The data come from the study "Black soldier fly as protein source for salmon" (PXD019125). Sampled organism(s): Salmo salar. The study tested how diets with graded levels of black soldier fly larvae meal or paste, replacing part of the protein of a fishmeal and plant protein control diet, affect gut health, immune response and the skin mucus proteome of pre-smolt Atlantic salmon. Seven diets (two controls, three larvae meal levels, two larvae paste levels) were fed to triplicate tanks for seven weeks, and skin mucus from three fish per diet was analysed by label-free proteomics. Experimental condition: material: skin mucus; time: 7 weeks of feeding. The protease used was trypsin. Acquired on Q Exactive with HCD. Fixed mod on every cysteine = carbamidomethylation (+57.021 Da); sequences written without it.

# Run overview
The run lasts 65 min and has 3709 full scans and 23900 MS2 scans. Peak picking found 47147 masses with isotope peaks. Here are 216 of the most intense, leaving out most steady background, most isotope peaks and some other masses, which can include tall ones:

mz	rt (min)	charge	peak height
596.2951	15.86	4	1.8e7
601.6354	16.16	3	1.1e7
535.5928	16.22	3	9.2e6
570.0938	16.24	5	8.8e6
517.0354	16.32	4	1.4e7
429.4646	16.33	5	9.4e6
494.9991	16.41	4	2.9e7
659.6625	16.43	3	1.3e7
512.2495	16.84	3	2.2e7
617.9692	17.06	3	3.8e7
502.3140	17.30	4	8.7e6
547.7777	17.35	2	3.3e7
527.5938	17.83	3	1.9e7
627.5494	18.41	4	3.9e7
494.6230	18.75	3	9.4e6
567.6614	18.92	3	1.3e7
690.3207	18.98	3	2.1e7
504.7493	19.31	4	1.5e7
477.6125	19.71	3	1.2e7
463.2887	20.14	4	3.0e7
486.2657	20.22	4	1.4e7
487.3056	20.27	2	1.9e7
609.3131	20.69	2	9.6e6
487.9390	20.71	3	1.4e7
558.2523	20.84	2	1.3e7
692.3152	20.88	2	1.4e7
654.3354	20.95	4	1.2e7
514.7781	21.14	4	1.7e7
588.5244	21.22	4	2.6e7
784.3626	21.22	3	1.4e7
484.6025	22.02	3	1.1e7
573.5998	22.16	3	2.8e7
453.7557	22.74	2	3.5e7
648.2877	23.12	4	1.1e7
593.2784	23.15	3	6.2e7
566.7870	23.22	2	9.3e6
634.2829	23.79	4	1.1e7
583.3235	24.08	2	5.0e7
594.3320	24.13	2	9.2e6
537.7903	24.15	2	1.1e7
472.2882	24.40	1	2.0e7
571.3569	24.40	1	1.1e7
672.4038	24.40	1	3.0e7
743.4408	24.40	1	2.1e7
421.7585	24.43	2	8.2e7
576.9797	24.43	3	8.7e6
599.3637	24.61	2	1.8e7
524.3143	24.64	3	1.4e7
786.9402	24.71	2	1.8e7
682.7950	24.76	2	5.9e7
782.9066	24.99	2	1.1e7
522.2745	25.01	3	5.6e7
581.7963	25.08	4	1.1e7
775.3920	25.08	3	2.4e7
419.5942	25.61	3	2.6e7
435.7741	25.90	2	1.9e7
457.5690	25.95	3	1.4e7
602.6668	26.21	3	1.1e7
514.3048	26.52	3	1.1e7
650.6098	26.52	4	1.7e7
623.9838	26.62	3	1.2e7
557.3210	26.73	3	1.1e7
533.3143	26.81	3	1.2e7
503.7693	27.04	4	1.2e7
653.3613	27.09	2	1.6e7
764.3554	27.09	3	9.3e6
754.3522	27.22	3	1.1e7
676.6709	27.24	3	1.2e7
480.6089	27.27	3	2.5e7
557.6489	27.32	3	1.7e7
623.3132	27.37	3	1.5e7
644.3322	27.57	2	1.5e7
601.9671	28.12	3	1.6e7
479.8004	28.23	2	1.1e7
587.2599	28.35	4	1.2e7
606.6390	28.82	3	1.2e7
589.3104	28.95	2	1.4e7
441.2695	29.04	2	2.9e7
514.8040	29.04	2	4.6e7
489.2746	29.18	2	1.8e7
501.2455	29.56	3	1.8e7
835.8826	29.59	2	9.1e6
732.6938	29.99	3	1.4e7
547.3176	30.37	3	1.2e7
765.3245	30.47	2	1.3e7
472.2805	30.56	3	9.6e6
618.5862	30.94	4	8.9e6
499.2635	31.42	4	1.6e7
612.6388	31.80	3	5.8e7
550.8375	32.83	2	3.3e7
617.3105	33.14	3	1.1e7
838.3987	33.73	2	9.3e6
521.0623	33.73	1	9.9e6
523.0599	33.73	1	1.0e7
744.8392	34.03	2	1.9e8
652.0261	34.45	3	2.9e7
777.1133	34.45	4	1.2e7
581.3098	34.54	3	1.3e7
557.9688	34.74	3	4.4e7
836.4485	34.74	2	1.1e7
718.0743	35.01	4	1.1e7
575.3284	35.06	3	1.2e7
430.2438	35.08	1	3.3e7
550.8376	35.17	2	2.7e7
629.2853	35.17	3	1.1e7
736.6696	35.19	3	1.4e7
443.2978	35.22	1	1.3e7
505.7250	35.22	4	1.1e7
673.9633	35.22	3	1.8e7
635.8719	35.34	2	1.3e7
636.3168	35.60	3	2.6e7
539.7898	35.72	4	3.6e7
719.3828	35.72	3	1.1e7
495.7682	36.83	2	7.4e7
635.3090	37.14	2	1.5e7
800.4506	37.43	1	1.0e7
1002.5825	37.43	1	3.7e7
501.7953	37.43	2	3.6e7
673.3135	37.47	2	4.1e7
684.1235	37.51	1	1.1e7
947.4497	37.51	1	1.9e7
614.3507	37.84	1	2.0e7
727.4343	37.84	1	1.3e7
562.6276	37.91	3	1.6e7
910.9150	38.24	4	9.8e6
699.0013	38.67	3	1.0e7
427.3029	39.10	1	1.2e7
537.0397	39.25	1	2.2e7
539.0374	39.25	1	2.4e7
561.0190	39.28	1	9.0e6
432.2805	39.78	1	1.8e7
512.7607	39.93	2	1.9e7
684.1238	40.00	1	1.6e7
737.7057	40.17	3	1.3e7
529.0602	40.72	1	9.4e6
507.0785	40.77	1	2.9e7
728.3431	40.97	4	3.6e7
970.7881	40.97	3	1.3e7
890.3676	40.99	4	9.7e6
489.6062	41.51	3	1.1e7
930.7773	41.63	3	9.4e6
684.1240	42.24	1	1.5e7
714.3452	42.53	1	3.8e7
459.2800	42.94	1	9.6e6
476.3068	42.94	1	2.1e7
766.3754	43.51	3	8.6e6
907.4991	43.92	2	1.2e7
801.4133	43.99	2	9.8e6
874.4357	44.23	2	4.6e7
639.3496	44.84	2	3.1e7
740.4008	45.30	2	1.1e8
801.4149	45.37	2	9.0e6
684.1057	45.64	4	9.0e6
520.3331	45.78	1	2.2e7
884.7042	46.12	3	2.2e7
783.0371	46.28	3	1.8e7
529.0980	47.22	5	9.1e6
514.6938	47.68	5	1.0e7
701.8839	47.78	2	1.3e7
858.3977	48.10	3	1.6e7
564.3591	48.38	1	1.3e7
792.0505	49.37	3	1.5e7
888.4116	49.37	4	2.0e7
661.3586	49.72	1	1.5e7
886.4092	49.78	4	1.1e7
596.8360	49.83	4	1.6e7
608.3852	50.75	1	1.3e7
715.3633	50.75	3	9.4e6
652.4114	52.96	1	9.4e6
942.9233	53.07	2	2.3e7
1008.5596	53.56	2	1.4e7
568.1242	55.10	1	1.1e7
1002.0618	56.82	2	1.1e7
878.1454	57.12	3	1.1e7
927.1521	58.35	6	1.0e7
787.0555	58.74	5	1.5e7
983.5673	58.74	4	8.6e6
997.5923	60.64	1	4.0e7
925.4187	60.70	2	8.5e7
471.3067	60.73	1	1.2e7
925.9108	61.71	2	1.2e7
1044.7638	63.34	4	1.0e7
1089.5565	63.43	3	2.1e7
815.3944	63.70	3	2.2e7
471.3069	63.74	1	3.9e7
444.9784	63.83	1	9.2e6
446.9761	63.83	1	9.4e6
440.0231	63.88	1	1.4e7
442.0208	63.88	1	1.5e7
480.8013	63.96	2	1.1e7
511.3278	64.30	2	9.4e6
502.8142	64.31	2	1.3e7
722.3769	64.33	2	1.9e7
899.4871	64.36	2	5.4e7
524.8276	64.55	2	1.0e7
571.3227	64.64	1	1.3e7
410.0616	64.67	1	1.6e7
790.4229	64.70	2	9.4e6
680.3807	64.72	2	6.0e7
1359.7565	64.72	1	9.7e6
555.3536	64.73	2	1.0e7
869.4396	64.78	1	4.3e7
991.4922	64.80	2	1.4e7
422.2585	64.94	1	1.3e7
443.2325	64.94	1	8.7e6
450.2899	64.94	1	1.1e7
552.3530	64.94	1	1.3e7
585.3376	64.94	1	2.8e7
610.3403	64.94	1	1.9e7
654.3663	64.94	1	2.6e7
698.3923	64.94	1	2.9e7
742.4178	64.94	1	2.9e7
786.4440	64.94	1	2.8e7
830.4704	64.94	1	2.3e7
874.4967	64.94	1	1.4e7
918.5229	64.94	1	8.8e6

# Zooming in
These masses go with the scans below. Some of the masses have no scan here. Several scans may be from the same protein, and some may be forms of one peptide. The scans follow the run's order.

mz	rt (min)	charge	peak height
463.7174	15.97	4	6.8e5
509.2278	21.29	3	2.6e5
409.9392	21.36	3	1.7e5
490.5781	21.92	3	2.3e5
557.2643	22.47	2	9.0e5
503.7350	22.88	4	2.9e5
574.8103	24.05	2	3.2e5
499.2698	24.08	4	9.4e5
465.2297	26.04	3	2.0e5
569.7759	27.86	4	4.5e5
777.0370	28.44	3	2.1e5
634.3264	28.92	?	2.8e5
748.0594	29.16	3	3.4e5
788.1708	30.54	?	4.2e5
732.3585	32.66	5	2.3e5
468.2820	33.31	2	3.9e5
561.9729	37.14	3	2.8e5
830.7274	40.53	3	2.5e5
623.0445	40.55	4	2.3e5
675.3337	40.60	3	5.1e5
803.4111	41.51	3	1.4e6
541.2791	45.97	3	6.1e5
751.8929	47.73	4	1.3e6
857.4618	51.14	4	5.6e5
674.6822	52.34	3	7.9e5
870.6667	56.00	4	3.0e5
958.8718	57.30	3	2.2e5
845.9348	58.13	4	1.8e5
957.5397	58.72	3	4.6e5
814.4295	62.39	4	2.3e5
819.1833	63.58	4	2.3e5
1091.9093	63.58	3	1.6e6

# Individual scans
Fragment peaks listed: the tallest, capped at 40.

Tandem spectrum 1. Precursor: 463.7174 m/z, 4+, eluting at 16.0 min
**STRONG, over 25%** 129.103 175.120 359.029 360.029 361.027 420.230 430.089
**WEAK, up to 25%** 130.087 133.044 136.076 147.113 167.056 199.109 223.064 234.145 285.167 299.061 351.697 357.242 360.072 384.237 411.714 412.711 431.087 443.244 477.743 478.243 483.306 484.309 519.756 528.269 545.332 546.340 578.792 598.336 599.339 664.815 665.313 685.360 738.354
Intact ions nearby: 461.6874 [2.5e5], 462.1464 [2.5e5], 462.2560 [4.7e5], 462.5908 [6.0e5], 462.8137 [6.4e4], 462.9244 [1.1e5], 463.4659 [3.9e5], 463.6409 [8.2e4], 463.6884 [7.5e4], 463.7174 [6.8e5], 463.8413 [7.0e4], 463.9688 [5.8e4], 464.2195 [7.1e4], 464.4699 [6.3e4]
Putative peptide: CSKFGDTTDHIERER at M+1
Assignment confidence: 99%
Annotation: 420.230 = y6^2, 175.120 = y1, 528.269 = y8^2, 478.243 = y7^2 isotope, 477.743 = y7^2, 685.360 = y5-NH3, 738.354 = y12^2, 411.714 = y6-NH3^2, 578.792 = y9^2, 133.044 = a1, 665.313 = y11^2 isotope, 351.697 = y5^2, 519.756 = y8-NH3^2, 664.815 = y11^2

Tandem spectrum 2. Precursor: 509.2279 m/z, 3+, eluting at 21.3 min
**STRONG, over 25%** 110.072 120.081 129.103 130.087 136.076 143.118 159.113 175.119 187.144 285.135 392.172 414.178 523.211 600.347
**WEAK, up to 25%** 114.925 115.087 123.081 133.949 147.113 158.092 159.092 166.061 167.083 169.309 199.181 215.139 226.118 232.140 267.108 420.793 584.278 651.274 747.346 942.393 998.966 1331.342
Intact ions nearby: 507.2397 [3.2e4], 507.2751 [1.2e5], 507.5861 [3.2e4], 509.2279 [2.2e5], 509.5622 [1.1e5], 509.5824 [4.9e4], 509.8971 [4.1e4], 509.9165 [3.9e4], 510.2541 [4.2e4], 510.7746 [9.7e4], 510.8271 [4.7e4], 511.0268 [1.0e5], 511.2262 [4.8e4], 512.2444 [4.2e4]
Putative peptide: AVFHEYQQMCGR
Assignment confidence: 99%
Annotation: 143.118 = a2, 110.072 = imm. H, 285.135 = FH internal, 120.081 = imm. F, 392.172 = y3, 175.119 = y1, 523.211 = y4, 136.076 = imm. Y, 414.178 = FHE internal, 651.274 = y5, 232.140 = y2, 747.346 = b6, 267.108 = HE internal, 584.278 = b5, 942.393 = y7, 158.092 = y1-NH3

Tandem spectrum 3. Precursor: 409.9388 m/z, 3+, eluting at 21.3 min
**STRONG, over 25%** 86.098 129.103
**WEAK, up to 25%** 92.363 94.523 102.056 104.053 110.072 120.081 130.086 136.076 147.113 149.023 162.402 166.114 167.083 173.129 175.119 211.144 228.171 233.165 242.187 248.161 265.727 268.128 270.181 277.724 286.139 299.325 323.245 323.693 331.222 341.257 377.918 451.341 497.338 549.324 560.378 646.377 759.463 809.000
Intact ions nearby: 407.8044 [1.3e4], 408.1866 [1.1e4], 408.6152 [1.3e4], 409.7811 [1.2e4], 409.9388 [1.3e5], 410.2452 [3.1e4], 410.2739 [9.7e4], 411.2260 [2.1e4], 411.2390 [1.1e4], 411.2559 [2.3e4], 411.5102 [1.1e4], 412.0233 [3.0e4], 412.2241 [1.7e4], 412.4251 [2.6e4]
Putative peptide: LKVKIPSTITK
Assignment confidence: 99%
Annotation: 129.103 = y1-H2O, 86.098 = imm. L/I, 646.377 = y6, 147.113 = y1, 248.161 = y2, 341.257 = b3, 130.086 = y1-NH3, 268.128 = PST-H2O internal, 323.693 = y6^2, 759.463 = y7, 286.139 = PST internal, 242.187 = b2, 549.324 = y5, 451.341 = b4-H2O, 323.245 = b3-H2O

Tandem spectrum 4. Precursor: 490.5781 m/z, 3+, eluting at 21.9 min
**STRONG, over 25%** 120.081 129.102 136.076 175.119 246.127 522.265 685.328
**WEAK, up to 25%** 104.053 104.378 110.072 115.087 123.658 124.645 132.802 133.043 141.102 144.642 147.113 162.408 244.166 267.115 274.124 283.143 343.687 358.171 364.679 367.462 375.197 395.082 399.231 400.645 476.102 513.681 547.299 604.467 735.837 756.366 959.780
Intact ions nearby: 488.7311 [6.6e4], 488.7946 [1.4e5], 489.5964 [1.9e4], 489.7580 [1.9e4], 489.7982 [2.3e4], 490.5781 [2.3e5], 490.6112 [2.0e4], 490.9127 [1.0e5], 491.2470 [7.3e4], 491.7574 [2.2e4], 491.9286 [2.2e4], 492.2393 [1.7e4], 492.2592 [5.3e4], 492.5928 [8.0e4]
Putative peptide: CIKNTPAYFAER
Assignment confidence: 95%
Annotation: 136.076 = imm. Y, 120.081 = imm. F, 522.265 = y4, 175.119 = y1, 246.127 = a2, 685.328 = y5, 375.197 = y3, 358.171 = y3-NH3, 133.043 = a1, 274.124 = b2, 756.366 = y6

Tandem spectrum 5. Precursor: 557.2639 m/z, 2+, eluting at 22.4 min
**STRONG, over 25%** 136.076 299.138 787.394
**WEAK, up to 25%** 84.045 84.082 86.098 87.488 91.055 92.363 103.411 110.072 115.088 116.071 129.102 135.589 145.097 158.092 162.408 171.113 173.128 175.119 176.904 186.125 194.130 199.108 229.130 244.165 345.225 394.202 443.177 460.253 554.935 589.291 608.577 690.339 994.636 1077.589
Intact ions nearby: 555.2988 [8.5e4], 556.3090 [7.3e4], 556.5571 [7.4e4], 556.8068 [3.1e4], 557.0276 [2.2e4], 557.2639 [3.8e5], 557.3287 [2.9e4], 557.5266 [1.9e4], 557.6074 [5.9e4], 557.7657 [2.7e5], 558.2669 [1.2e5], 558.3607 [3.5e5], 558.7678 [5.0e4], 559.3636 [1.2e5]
Putative peptide: YYPTEDVAR
Assignment confidence: 99%
Annotation: 136.076 = imm. Y, 787.394 = y7, 299.138 = a2, 690.339 = y6, 175.119 = y1, 589.291 = y5, 345.225 = y3, 394.202 = y7^2, 171.113 = VA internal, 443.177 = PTED internal, 460.253 = y4, 199.108 = PT internal, 84.045 = imm. E-H2O, 229.130 = y2-NH3, 158.092 = y1-NH3

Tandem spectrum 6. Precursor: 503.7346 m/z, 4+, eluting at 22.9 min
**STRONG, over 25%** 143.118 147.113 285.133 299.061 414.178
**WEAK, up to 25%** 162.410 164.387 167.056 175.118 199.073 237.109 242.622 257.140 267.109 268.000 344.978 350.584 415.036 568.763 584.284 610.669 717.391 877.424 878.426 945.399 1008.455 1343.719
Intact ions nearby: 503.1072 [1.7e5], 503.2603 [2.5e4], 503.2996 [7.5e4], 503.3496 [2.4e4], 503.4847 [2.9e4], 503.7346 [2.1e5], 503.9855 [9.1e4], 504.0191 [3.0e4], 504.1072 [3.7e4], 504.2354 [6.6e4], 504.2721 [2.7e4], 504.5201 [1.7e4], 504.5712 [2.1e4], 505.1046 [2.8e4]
Putative peptide: AVFHEYQQMCGRDLEK at M+1
Assignment confidence: 90%
Annotation: 143.118 = a2, 147.113 = y1, 414.178 = FHE internal, 878.426 = y7 isotope, 877.424 = y7, 1008.455 = y8, 584.284 = b5, 717.391 = y6, 568.763 = y9^2

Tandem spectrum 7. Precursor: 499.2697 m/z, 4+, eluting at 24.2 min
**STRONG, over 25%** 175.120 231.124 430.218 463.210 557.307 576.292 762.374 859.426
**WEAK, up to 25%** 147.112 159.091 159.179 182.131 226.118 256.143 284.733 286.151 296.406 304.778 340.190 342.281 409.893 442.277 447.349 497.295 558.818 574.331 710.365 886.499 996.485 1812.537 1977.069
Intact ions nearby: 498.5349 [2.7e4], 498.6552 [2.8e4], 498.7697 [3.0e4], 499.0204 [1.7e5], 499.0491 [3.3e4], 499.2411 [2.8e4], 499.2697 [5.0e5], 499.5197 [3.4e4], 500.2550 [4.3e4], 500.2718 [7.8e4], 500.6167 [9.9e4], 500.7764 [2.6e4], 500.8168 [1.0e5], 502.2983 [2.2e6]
Putative peptide: RITADQALKHPWICQR at M+1
Assignment confidence: 99%
Annotation: 557.307 = b5, 859.426 = y6, 576.292 = y4, 762.374 = y5, 463.210 = y3, 430.218 = y6^2, 175.120 = y1, 558.818 = b10-H2O^2, 442.277 = b4, 996.485 = y7, 710.365 = y11-NH3^2, 159.091 = imm. W, 286.151 = y2-NH3

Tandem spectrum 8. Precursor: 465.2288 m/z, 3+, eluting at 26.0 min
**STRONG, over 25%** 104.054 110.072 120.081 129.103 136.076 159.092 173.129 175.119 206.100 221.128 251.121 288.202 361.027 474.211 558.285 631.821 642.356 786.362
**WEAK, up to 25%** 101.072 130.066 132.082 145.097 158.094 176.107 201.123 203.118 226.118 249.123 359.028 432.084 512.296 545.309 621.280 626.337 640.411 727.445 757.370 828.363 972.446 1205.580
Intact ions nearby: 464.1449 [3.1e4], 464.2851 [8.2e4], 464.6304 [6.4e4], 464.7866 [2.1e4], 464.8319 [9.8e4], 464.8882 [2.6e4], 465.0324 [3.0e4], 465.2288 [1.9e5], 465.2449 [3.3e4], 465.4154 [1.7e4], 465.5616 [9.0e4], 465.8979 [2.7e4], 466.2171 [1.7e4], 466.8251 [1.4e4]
Putative peptide: MFMARDPQELR
Assignment confidence: 99%
Annotation: 120.081 = imm. F, 104.054 = imm. M, 642.356 = y5, 251.121 = a2, 288.202 = y2, 631.821 = y10^2, 558.285 = y9^2, 175.119 = y1, 474.211 = MARD internal, 101.072 = imm. Q, 158.094 = y1-NH3, 226.118 = PQ internal, 545.309 = y4

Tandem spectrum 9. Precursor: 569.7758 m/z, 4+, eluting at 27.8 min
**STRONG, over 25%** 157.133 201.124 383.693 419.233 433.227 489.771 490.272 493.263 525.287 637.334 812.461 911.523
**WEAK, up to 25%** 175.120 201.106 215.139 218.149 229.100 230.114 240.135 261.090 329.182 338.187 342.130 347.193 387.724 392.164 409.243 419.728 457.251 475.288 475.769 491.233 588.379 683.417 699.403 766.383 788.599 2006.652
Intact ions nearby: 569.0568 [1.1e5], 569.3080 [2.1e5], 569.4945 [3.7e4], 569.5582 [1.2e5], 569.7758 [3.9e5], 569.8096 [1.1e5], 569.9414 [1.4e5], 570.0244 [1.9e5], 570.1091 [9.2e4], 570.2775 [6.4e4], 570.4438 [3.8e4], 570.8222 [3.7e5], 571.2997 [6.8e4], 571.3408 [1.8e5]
Putative peptide: RQAHLCVLAANCDEPMYVK at M+1
Assignment confidence: 90%
Annotation: 433.227 = b7^2, 383.693 = b6^2, 525.287 = b9^2, 490.272 = b8^2 isotope, 489.771 = b8^2, 637.334 = y5, 493.263 = b4, 392.164 = PMY internal, 229.100 = PM internal, 338.187 = b3-H2O, 409.243 = y3, 766.383 = b6, 201.106 = PM-CO internal, 491.233 = PMYV internal, 342.130 = DEP internal

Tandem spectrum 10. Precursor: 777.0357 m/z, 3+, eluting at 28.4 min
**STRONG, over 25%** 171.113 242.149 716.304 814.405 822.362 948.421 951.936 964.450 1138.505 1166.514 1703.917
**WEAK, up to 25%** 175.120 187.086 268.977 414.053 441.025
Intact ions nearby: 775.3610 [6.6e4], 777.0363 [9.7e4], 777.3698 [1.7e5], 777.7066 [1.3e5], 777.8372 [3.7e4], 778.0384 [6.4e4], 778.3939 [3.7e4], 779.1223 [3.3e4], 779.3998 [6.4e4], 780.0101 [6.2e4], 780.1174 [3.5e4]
Putative peptide: VAAWLQQTHQSDTCSQELAR
Assignment confidence: 90%
Annotation: 964.450 = y8, 1166.514 = y10, 171.113 = b2, 822.362 = y14-NH3^2, 716.304 = y12^2, 242.149 = b3, 175.120 = y1

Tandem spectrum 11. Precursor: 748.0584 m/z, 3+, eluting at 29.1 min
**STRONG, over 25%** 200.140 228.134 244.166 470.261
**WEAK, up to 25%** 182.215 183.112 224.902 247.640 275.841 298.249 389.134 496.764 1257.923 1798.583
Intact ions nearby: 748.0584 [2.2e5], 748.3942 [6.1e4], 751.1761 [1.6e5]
Putative peptide: NLEDAKKITIENDSSLPEPK at M+1
Assignment confidence: 60%
Alternative assignments: another sequence or form, 40%
Annotation: 244.166 = y2, 200.140 = a2, 470.261 = y4, 228.134 = b2

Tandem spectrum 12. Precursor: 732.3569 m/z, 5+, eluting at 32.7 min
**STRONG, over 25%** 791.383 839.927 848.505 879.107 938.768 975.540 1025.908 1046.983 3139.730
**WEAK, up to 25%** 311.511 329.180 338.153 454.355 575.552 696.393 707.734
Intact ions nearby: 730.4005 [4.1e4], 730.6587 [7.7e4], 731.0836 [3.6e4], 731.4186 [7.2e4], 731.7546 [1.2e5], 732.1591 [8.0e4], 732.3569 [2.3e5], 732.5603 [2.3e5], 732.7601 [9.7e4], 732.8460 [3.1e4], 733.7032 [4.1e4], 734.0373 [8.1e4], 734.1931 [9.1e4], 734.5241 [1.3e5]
Putative peptide: TTGGLSVGGLYVSDKEGN(deam)DQDGDGTEQKPFKTSLR
Assignment confidence: 25%
Alternative assignments: TTGGLSVGGLYVSDKEGNDQDGDGTEQKPFKTSLR at M+1, 20%; TTGGLSVGGLYVSDKEGNDQ(deam)DGDGTEQKPFKTSLR, 10%; another sequence or form, 45%
A deamidated peptide is hard to tell from a heavier isotope of the unmodified one.
Annotation (first sequence): 848.505 = y7, 839.927 = y15^2, 696.393 = y12^2, 329.180 = TGGL internal

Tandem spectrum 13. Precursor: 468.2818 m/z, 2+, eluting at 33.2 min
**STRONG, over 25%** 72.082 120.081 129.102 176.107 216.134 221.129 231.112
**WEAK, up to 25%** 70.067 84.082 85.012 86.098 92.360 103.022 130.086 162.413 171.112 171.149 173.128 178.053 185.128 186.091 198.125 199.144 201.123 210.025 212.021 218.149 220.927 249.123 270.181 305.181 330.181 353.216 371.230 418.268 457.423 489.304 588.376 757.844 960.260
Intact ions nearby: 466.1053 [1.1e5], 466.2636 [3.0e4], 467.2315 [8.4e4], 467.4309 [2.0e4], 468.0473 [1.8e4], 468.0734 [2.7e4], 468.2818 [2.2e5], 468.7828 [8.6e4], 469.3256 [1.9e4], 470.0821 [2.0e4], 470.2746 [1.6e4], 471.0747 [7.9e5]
Putative peptide: FTVVALSKA
Assignment confidence: 98%
Annotation: 120.081 = imm. F, 72.082 = imm. V, 221.129 = a2, 231.112 = b2-H2O, 216.134 = SK internal, 86.098 = imm. L/I, 84.082 = imm. K-NH3, 218.149 = y2, 305.181 = y3, 249.123 = b2, 171.149 = VV-CO internal, 199.144 = VV internal, 489.304 = y5, 171.112 = VA internal, 330.181 = b3-H2O, 270.181 = VVA internal, 201.123 = y2-NH3, 418.268 = y4, 198.125 = SK-H2O internal, 588.376 = y6, 371.230 = TVVA internal, 185.128 = AL internal

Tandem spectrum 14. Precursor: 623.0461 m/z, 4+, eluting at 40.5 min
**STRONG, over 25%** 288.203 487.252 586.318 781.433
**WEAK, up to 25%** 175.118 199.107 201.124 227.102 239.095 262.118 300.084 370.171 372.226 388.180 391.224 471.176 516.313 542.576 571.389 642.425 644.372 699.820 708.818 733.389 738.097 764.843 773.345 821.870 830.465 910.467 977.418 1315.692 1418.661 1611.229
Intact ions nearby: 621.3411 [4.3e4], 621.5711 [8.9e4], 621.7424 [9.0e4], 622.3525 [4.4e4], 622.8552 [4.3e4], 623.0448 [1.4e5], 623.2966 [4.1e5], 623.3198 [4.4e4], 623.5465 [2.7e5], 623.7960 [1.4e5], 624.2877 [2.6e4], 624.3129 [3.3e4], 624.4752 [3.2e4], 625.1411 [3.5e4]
Putative peptide: SGKDVVFNPEEDDFEHQLDLR
Assignment confidence: 99%
Annotation: 288.203 = y2, 586.318 = b6, 487.252 = b5, 781.433 = y6, 821.870 = y13^2, 644.372 = y5, 175.118 = y1, 388.180 = b4, 910.467 = y7, 262.118 = FN internal, 227.102 = PE internal, 773.345 = y12^2, 199.107 = PE-CO internal, 516.313 = y4, 708.818 = y11^2, 733.389 = b7, 699.820 = y11-H2O^2, 391.224 = y6^2, 370.171 = b4-H2O

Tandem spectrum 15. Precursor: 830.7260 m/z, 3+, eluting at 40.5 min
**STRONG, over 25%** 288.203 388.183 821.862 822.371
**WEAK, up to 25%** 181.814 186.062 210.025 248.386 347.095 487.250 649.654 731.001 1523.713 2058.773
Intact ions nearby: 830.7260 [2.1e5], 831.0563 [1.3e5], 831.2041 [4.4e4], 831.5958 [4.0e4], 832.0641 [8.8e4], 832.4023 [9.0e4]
Putative peptide: SGKDVVFNPEEDDFEHQLDLR at M+1
Assignment confidence: 60%
Alternative assignments: another sequence or form, 40%
Annotation: 288.203 = y2, 822.371 = y13^2 isotope, 821.862 = y13^2, 388.183 = b4, 487.250 = b5

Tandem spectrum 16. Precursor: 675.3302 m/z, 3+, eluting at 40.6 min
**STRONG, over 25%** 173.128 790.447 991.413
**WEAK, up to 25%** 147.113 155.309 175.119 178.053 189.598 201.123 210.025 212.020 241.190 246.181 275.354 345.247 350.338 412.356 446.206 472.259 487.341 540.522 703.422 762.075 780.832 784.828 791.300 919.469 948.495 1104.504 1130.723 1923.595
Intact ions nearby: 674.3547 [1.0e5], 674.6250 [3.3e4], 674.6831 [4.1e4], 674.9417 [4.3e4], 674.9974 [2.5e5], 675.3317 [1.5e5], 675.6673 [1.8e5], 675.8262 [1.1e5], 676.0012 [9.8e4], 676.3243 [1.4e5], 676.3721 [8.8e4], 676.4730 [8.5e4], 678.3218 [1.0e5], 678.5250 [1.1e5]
Putative peptide: SIDREMSGDLESGMVAVVK at M+1
Assignment confidence: 99%
Annotation: 991.413 = b9, 790.447 = y8, 173.128 = y3^2, 246.181 = y2, 1104.504 = b10, 703.422 = y7, 345.247 = y3, 201.123 = b2, 147.113 = y1

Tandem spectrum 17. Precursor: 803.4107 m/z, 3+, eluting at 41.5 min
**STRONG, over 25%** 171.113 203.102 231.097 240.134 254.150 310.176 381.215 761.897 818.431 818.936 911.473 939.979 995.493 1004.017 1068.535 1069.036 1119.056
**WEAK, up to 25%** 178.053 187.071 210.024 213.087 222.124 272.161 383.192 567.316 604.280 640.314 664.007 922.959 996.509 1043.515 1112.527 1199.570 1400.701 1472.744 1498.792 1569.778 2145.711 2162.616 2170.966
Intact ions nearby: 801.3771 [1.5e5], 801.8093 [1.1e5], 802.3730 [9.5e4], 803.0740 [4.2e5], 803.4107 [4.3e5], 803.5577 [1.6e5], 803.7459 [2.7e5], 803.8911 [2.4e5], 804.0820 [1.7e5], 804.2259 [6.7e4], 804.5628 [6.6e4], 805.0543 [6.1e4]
Putative peptide: AVTEQGGELSNEERNLLSVAYK at M+1
Assignment confidence: 90%
Annotation: 310.176 = y2, 939.979 = y17^2, 995.493 = y18-NH3^2, 171.113 = b2, 381.215 = y3, 1004.017 = y18^2, 231.097 = TE internal, 1069.036 = y19^2 isotope, 203.102 = TE-CO internal, 818.936 = y14^2 isotope, 1119.056 = y20^2, 761.897 = y13^2, 1068.535 = y19^2, 254.150 = b3-H2O, 911.473 = y16^2, 818.431 = y14^2, 567.316 = y5, 187.071 = GE internal, 383.192 = b4-H2O, 272.161 = b3, 213.087 = TE-H2O internal

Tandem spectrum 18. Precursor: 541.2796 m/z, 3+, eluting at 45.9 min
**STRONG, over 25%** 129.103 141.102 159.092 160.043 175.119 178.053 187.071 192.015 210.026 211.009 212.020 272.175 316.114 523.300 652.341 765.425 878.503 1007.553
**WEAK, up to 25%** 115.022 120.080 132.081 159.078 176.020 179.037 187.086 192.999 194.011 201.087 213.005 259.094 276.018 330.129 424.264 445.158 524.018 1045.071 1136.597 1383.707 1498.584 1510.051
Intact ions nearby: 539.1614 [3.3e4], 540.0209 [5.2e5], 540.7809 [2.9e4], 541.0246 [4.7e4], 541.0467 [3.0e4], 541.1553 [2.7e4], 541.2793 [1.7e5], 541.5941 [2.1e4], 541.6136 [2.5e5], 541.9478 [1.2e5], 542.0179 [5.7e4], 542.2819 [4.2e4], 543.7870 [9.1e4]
Putative peptide: IWDAEELLEGYKR
Assignment confidence: 99%
Annotation: 765.425 = y6, 652.341 = y5, 159.092 = imm. W, 878.503 = y7, 1007.553 = y8, 272.175 = a2, 523.300 = y4, 175.119 = y1, 316.114 = DAE internal, 445.158 = DAEE internal, 330.129 = AEE internal, 1136.597 = y9

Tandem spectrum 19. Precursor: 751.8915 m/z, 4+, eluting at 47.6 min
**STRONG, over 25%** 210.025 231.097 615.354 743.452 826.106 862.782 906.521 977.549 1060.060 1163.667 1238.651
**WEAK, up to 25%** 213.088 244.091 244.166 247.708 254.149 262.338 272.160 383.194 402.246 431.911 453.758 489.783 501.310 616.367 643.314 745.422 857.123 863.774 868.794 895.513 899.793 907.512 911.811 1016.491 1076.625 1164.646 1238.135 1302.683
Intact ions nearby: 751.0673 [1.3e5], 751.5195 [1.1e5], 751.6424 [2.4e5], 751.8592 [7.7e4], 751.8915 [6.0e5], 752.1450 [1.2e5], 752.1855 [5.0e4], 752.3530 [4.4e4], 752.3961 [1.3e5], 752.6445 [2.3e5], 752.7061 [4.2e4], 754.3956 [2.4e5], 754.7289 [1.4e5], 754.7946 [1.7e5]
Putative peptide: AVTEQGGELSNEERNLLSVAYKNVVGAR at M+1
Assignment confidence: 80%
Alternative assignments: another sequence or form, 20%
Annotation: 615.354 = y6, 906.521 = y8, 977.549 = y9, 1163.667 = y11, 743.452 = y7, 1060.060 = y19^2, 231.097 = TE internal, 1076.625 = y10, 643.314 = b7, 1238.135 = y23^2, 254.149 = b3-H2O, 453.758 = y8^2, 402.246 = y4, 383.194 = b4-H2O, 501.310 = y5, 213.088 = TE-H2O internal, 244.091 = NE internal, 244.166 = a3, 272.160 = b3

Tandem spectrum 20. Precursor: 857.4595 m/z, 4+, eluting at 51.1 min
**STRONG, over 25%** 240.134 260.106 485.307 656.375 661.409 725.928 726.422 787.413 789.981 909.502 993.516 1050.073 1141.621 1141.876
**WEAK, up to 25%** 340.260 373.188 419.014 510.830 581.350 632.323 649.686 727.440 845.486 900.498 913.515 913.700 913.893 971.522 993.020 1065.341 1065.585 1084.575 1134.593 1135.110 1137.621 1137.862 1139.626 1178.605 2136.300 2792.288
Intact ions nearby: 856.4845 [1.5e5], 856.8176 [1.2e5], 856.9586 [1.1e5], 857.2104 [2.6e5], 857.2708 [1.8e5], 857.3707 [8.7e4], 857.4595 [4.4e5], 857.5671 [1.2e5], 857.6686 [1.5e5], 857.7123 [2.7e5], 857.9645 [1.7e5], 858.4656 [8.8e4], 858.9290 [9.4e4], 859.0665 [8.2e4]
Putative peptide: LLIVSPWTQRHFSTFGN(deam)LSTPAAIMGNPAVAK at M+1
Assignment confidence: 60%
Alternative assignments: LLIVSPWTQRHFSTFGNLSTPAAIMGNPAVAK at M+2, 20%; LLIVSPWTQ(deam)RHFSTFGNLSTPAAIMGNPAVAK at M+1, 10%
A deamidated peptide is hard to tell from a heavier isotope of the unmodified one.
Annotation (first sequence): 787.413 = y8, 656.375 = y7, 240.134 = PAA internal, 993.516 = b17^2, 485.307 = y5, 340.260 = b3, 373.188 = AIMG internal, 900.498 = y9, 1139.626 = y12, 1084.575 = b19-H2O^2

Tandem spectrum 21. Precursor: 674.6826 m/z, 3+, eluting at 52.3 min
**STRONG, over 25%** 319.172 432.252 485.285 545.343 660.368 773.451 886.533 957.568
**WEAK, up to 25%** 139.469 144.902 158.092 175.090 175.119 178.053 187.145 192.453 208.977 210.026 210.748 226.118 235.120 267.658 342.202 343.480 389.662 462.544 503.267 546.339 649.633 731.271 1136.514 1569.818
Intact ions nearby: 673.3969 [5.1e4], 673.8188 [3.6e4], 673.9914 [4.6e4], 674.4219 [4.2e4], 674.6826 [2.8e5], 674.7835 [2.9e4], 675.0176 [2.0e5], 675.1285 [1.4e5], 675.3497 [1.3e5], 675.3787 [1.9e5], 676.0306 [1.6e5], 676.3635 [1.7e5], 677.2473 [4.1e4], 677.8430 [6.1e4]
Putative peptide: AMKGFGTDEQAIIDLLGSR
Assignment confidence: 90%
Annotation: 773.451 = y7, 660.368 = y6, 545.343 = y5, 886.533 = y8, 957.568 = y9, 319.172 = y3, 432.252 = y4, 1136.514 = b11, 342.202 = IID internal, 175.119 = y1, 175.090 = a2, 158.092 = y1-NH3

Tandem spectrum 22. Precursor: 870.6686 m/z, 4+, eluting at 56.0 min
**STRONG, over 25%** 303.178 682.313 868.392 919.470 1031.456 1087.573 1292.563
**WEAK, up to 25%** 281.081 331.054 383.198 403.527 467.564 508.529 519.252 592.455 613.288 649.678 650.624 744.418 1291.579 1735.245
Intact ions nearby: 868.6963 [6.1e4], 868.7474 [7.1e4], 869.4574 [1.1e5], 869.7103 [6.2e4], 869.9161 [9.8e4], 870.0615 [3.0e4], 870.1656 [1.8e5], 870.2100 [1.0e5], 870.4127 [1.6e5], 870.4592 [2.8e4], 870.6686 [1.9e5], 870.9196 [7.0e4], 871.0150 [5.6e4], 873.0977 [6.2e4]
Putative peptide: IWDAEELLEGYKREGIDPAPYYWYTDQR at M+3
Assignment confidence: 60%
Alternative assignments: another sequence or form, 40%
Annotation: 303.178 = y2, 682.313 = y5, 868.392 = y6, 1031.456 = y7, 1291.579 = y9, 519.252 = y4

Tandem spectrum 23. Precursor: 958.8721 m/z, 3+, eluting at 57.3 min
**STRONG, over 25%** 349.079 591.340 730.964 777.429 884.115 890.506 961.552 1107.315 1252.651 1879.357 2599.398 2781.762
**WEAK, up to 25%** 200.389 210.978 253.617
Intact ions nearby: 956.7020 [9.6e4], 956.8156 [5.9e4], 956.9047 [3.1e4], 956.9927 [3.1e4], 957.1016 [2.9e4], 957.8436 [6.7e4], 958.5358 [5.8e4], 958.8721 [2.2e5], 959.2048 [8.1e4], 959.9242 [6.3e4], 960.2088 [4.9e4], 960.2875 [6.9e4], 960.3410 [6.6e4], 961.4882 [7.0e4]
Putative peptide: AVLAALKPSTLPSVCLSGFAITSPAVFR at M+1
Assignment confidence: 60%
Alternative assignments: another sequence or form, 40%
Annotation: 1252.651 = y12, 777.429 = y7, 890.506 = y8, 961.552 = y9

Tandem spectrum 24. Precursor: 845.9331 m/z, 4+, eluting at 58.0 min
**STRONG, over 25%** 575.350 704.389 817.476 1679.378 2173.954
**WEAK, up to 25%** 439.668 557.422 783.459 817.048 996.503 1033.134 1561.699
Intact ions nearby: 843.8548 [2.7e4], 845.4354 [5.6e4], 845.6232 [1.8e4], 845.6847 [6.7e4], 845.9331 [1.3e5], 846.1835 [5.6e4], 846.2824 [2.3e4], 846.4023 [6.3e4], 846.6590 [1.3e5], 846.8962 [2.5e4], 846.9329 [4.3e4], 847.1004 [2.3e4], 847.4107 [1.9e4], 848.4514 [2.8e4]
Putative peptide: TPSQLDAYELKEAIKGAGTDEACLIEILSSR at M+2
Assignment confidence: 60%
Alternative assignments: another sequence or form, 40%
Annotation: 704.389 = y6, 817.476 = y7, 575.350 = y5, 817.048 = b23^3

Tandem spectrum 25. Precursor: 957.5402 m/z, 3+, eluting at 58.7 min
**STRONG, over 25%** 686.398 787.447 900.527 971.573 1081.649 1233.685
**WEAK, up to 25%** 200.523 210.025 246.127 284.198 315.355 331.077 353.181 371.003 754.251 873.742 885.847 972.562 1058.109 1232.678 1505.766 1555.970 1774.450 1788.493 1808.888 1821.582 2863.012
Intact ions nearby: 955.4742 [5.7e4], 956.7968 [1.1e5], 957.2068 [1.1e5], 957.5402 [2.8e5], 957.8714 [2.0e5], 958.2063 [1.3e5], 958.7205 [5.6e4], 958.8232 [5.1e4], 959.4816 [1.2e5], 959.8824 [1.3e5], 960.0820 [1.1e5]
Putative peptide: AVLASLKPSTLPSVCLGGFAITPPAVFR at M+1
Assignment confidence: 90%
Annotation: 787.447 = y7, 686.398 = y6, 971.573 = y9, 1081.649 = b11, 900.527 = y8, 1233.685 = y12 isotope, 1232.678 = y12, 1505.766 = y14, 284.198 = b3

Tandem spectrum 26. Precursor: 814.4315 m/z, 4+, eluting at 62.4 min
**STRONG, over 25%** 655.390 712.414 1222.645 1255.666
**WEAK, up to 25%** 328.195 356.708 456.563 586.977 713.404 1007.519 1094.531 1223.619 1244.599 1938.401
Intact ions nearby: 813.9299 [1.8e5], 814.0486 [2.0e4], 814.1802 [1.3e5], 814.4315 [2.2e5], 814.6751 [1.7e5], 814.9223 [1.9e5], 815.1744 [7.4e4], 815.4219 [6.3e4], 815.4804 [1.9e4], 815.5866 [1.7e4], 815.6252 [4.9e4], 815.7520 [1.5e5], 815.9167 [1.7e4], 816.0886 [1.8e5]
Putative peptide: VDWTDAERSAIVGLWGKISVDEIGPQALAR at M+2
Assignment confidence: 60%
Alternative assignments: another sequence or form, 40%
Annotation: 712.414 = y7, 655.390 = y6, 1255.666 = y12, 1244.599 = b11, 356.708 = y7^2, 328.195 = y6^2

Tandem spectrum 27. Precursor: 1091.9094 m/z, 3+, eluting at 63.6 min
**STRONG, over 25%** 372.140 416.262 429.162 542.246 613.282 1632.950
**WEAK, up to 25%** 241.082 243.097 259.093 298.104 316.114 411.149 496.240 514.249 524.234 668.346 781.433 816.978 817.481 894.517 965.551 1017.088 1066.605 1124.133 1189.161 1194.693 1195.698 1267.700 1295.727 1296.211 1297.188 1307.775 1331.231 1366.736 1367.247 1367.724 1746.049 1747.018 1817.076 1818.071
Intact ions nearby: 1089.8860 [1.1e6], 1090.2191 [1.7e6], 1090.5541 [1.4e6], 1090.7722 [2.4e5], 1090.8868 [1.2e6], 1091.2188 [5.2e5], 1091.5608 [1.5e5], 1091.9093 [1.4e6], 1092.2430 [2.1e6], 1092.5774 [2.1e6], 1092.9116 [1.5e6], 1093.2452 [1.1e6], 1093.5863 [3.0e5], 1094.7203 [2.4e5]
Putative peptide: (ac)-AEEGIAAGGVMDVNTALPEVLKTALIHDGLAR
Assignment confidence: 99%
Annotation: 429.162 = b4, 1632.950 = y15, 542.246 = b5, 372.140 = b3, 416.262 = y4, 613.282 = b6, 316.114 = EEG internal, 1066.605 = y10, 1367.247 = y27^2 isotope, 243.097 = b2, 668.346 = y6, 259.093 = EE internal, 1295.727 = y25^2, 781.433 = y7, 1307.775 = y12, 411.149 = b4-H2O, 1331.231 = y26^2, 817.481 = y15^2 isotope, 298.104 = EEG-H2O internal, 1746.049 = y16, 1189.161 = y22^2, 1818.071 = y17 isotope, 965.551 = y9, 894.517 = y8, 816.978 = y15^2, 1195.698 = y11 isotope, 1366.736 = y27^2, 1194.693 = y11, 241.082 = EE-H2O internal, 1817.076 = y17, 514.249 = a5, 524.234 = b5-H2O

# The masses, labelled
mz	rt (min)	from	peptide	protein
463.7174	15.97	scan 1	CSKFGDTTDHIERER at M+1	hpxa
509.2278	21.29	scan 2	AVFHEYQQMCGR	ANX11
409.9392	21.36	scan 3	LKVKIPSTITK	RL6
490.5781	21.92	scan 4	CIKNTPAYFAER	ANX11
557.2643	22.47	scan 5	YYPTEDVAR	RL6
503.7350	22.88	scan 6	AVFHEYQQMCGRDLEK at M+1	ANX11
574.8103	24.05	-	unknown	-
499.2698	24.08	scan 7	RITADQALKHPWICQR at M+1	calcium/calmodulin-dependent protein kinase (A0ABM3DD79)
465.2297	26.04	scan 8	MFMARDPQELR	UCHL3
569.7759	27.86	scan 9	RQAHLCVLAANCDEPMYVK at M+1	rps12
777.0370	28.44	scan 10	VAAWLQQTHQSDTCSQELAR	Oxysterol-binding protein (A0A1S3R8E8)
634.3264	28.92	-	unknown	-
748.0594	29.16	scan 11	NLEDAKKITIENDSSLPEPK at M+1 (uncertain)	SYNC, if the peptide is right
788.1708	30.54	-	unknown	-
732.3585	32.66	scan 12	TTGGLSVGGLYVSDKEGN(deam)DQDGDGTEQKPFKTSLR (only a guess)	SYNC, if the peptide is right
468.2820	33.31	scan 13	FTVVALSKA	UCHL3
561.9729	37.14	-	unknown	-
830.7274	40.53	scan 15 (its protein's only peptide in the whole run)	SGKDVVFNPEEDDFEHQLDLR at M+1 (uncertain)	NPM, if the peptide is right (rests on one peptide)
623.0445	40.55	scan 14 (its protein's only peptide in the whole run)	SGKDVVFNPEEDDFEHQLDLR	NPM (rests on one peptide)
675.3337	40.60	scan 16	SIDREMSGDLESGMVAVVK at M+1	ANX11
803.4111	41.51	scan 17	AVTEQGGELSNEERNLLSVAYK at M+1	143B1
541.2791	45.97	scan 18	IWDAEELLEGYKR	SYNC
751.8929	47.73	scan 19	AVTEQGGELSNEERNLLSVAYKNVVGAR at M+1 (uncertain)	143B1, if the peptide is right
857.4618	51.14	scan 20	LLIVSPWTQRHFSTFGN(deam)LSTPAAIMGNPAVAK at M+1 (uncertain)	hbb (or a close relative)
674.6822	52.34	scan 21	AMKGFGTDEQAIIDLLGSR	ANX11
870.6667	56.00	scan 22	IWDAEELLEGYKREGIDPAPYYWYTDQR at M+3 (uncertain)	SYNC, if the peptide is right
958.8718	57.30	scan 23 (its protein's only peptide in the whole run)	AVLAALKPSTLPSVCLSGFAITSPAVFR at M+1 (uncertain)	a variant or close relative of NPM, if the peptide is right (rests on one peptide)
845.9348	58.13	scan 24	TPSQLDAYELKEAIKGAGTDEACLIEILSSR at M+2 (uncertain)	ANX11, if the peptide is right
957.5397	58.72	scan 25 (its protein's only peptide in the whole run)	AVLASLKPSTLPSVCLGGFAITPPAVFR at M+1	NPM (rests on one peptide)
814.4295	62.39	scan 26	VDWTDAERSAIVGLWGKISVDEIGPQALAR at M+2 (uncertain)	hbb (or a close relative), if the peptide is right
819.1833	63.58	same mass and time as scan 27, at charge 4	(ac)-AEEGIAAGGVMDVNTALPEVLKTALIHDGLAR	rps12
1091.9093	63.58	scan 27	(ac)-AEEGIAAGGVMDVNTALPEVLKTALIHDGLAR	rps12

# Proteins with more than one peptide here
- Scans 2, 4, 6, 16 and 21: 5 peptides of Annexin (ANX11, B5X1W5). These scans cover residues 261-279 and 442-488 of its 554 residues. Scan 24 may belong here too.
- Scans 3 and 5: 2 peptides of Large ribosomal subunit protein eL6 (RL6, C0H7M0). These scans cover residues 82-92 and 113-121 of its 286 residues.
- Scans 8 and 13: 2 peptides of Ubiquitin carboxyl-terminal hydrolase (UCHL3, B9EPR5). These scans cover residues 211-230 of its 230 residues.
- Scans 9 and 27: 2 peptides of 40S ribosomal protein S12 (rps12, B5DGG8). These scans cover residues 2-33 and 45-63 of its 132 residues.
- Scans 14 and 25: 2 peptides of Nucleophosmin (NPM, C0PTY0). These scans cover residues 23-43 and 72-99 of its 301 residues. Scans 15 and 23 may belong here too.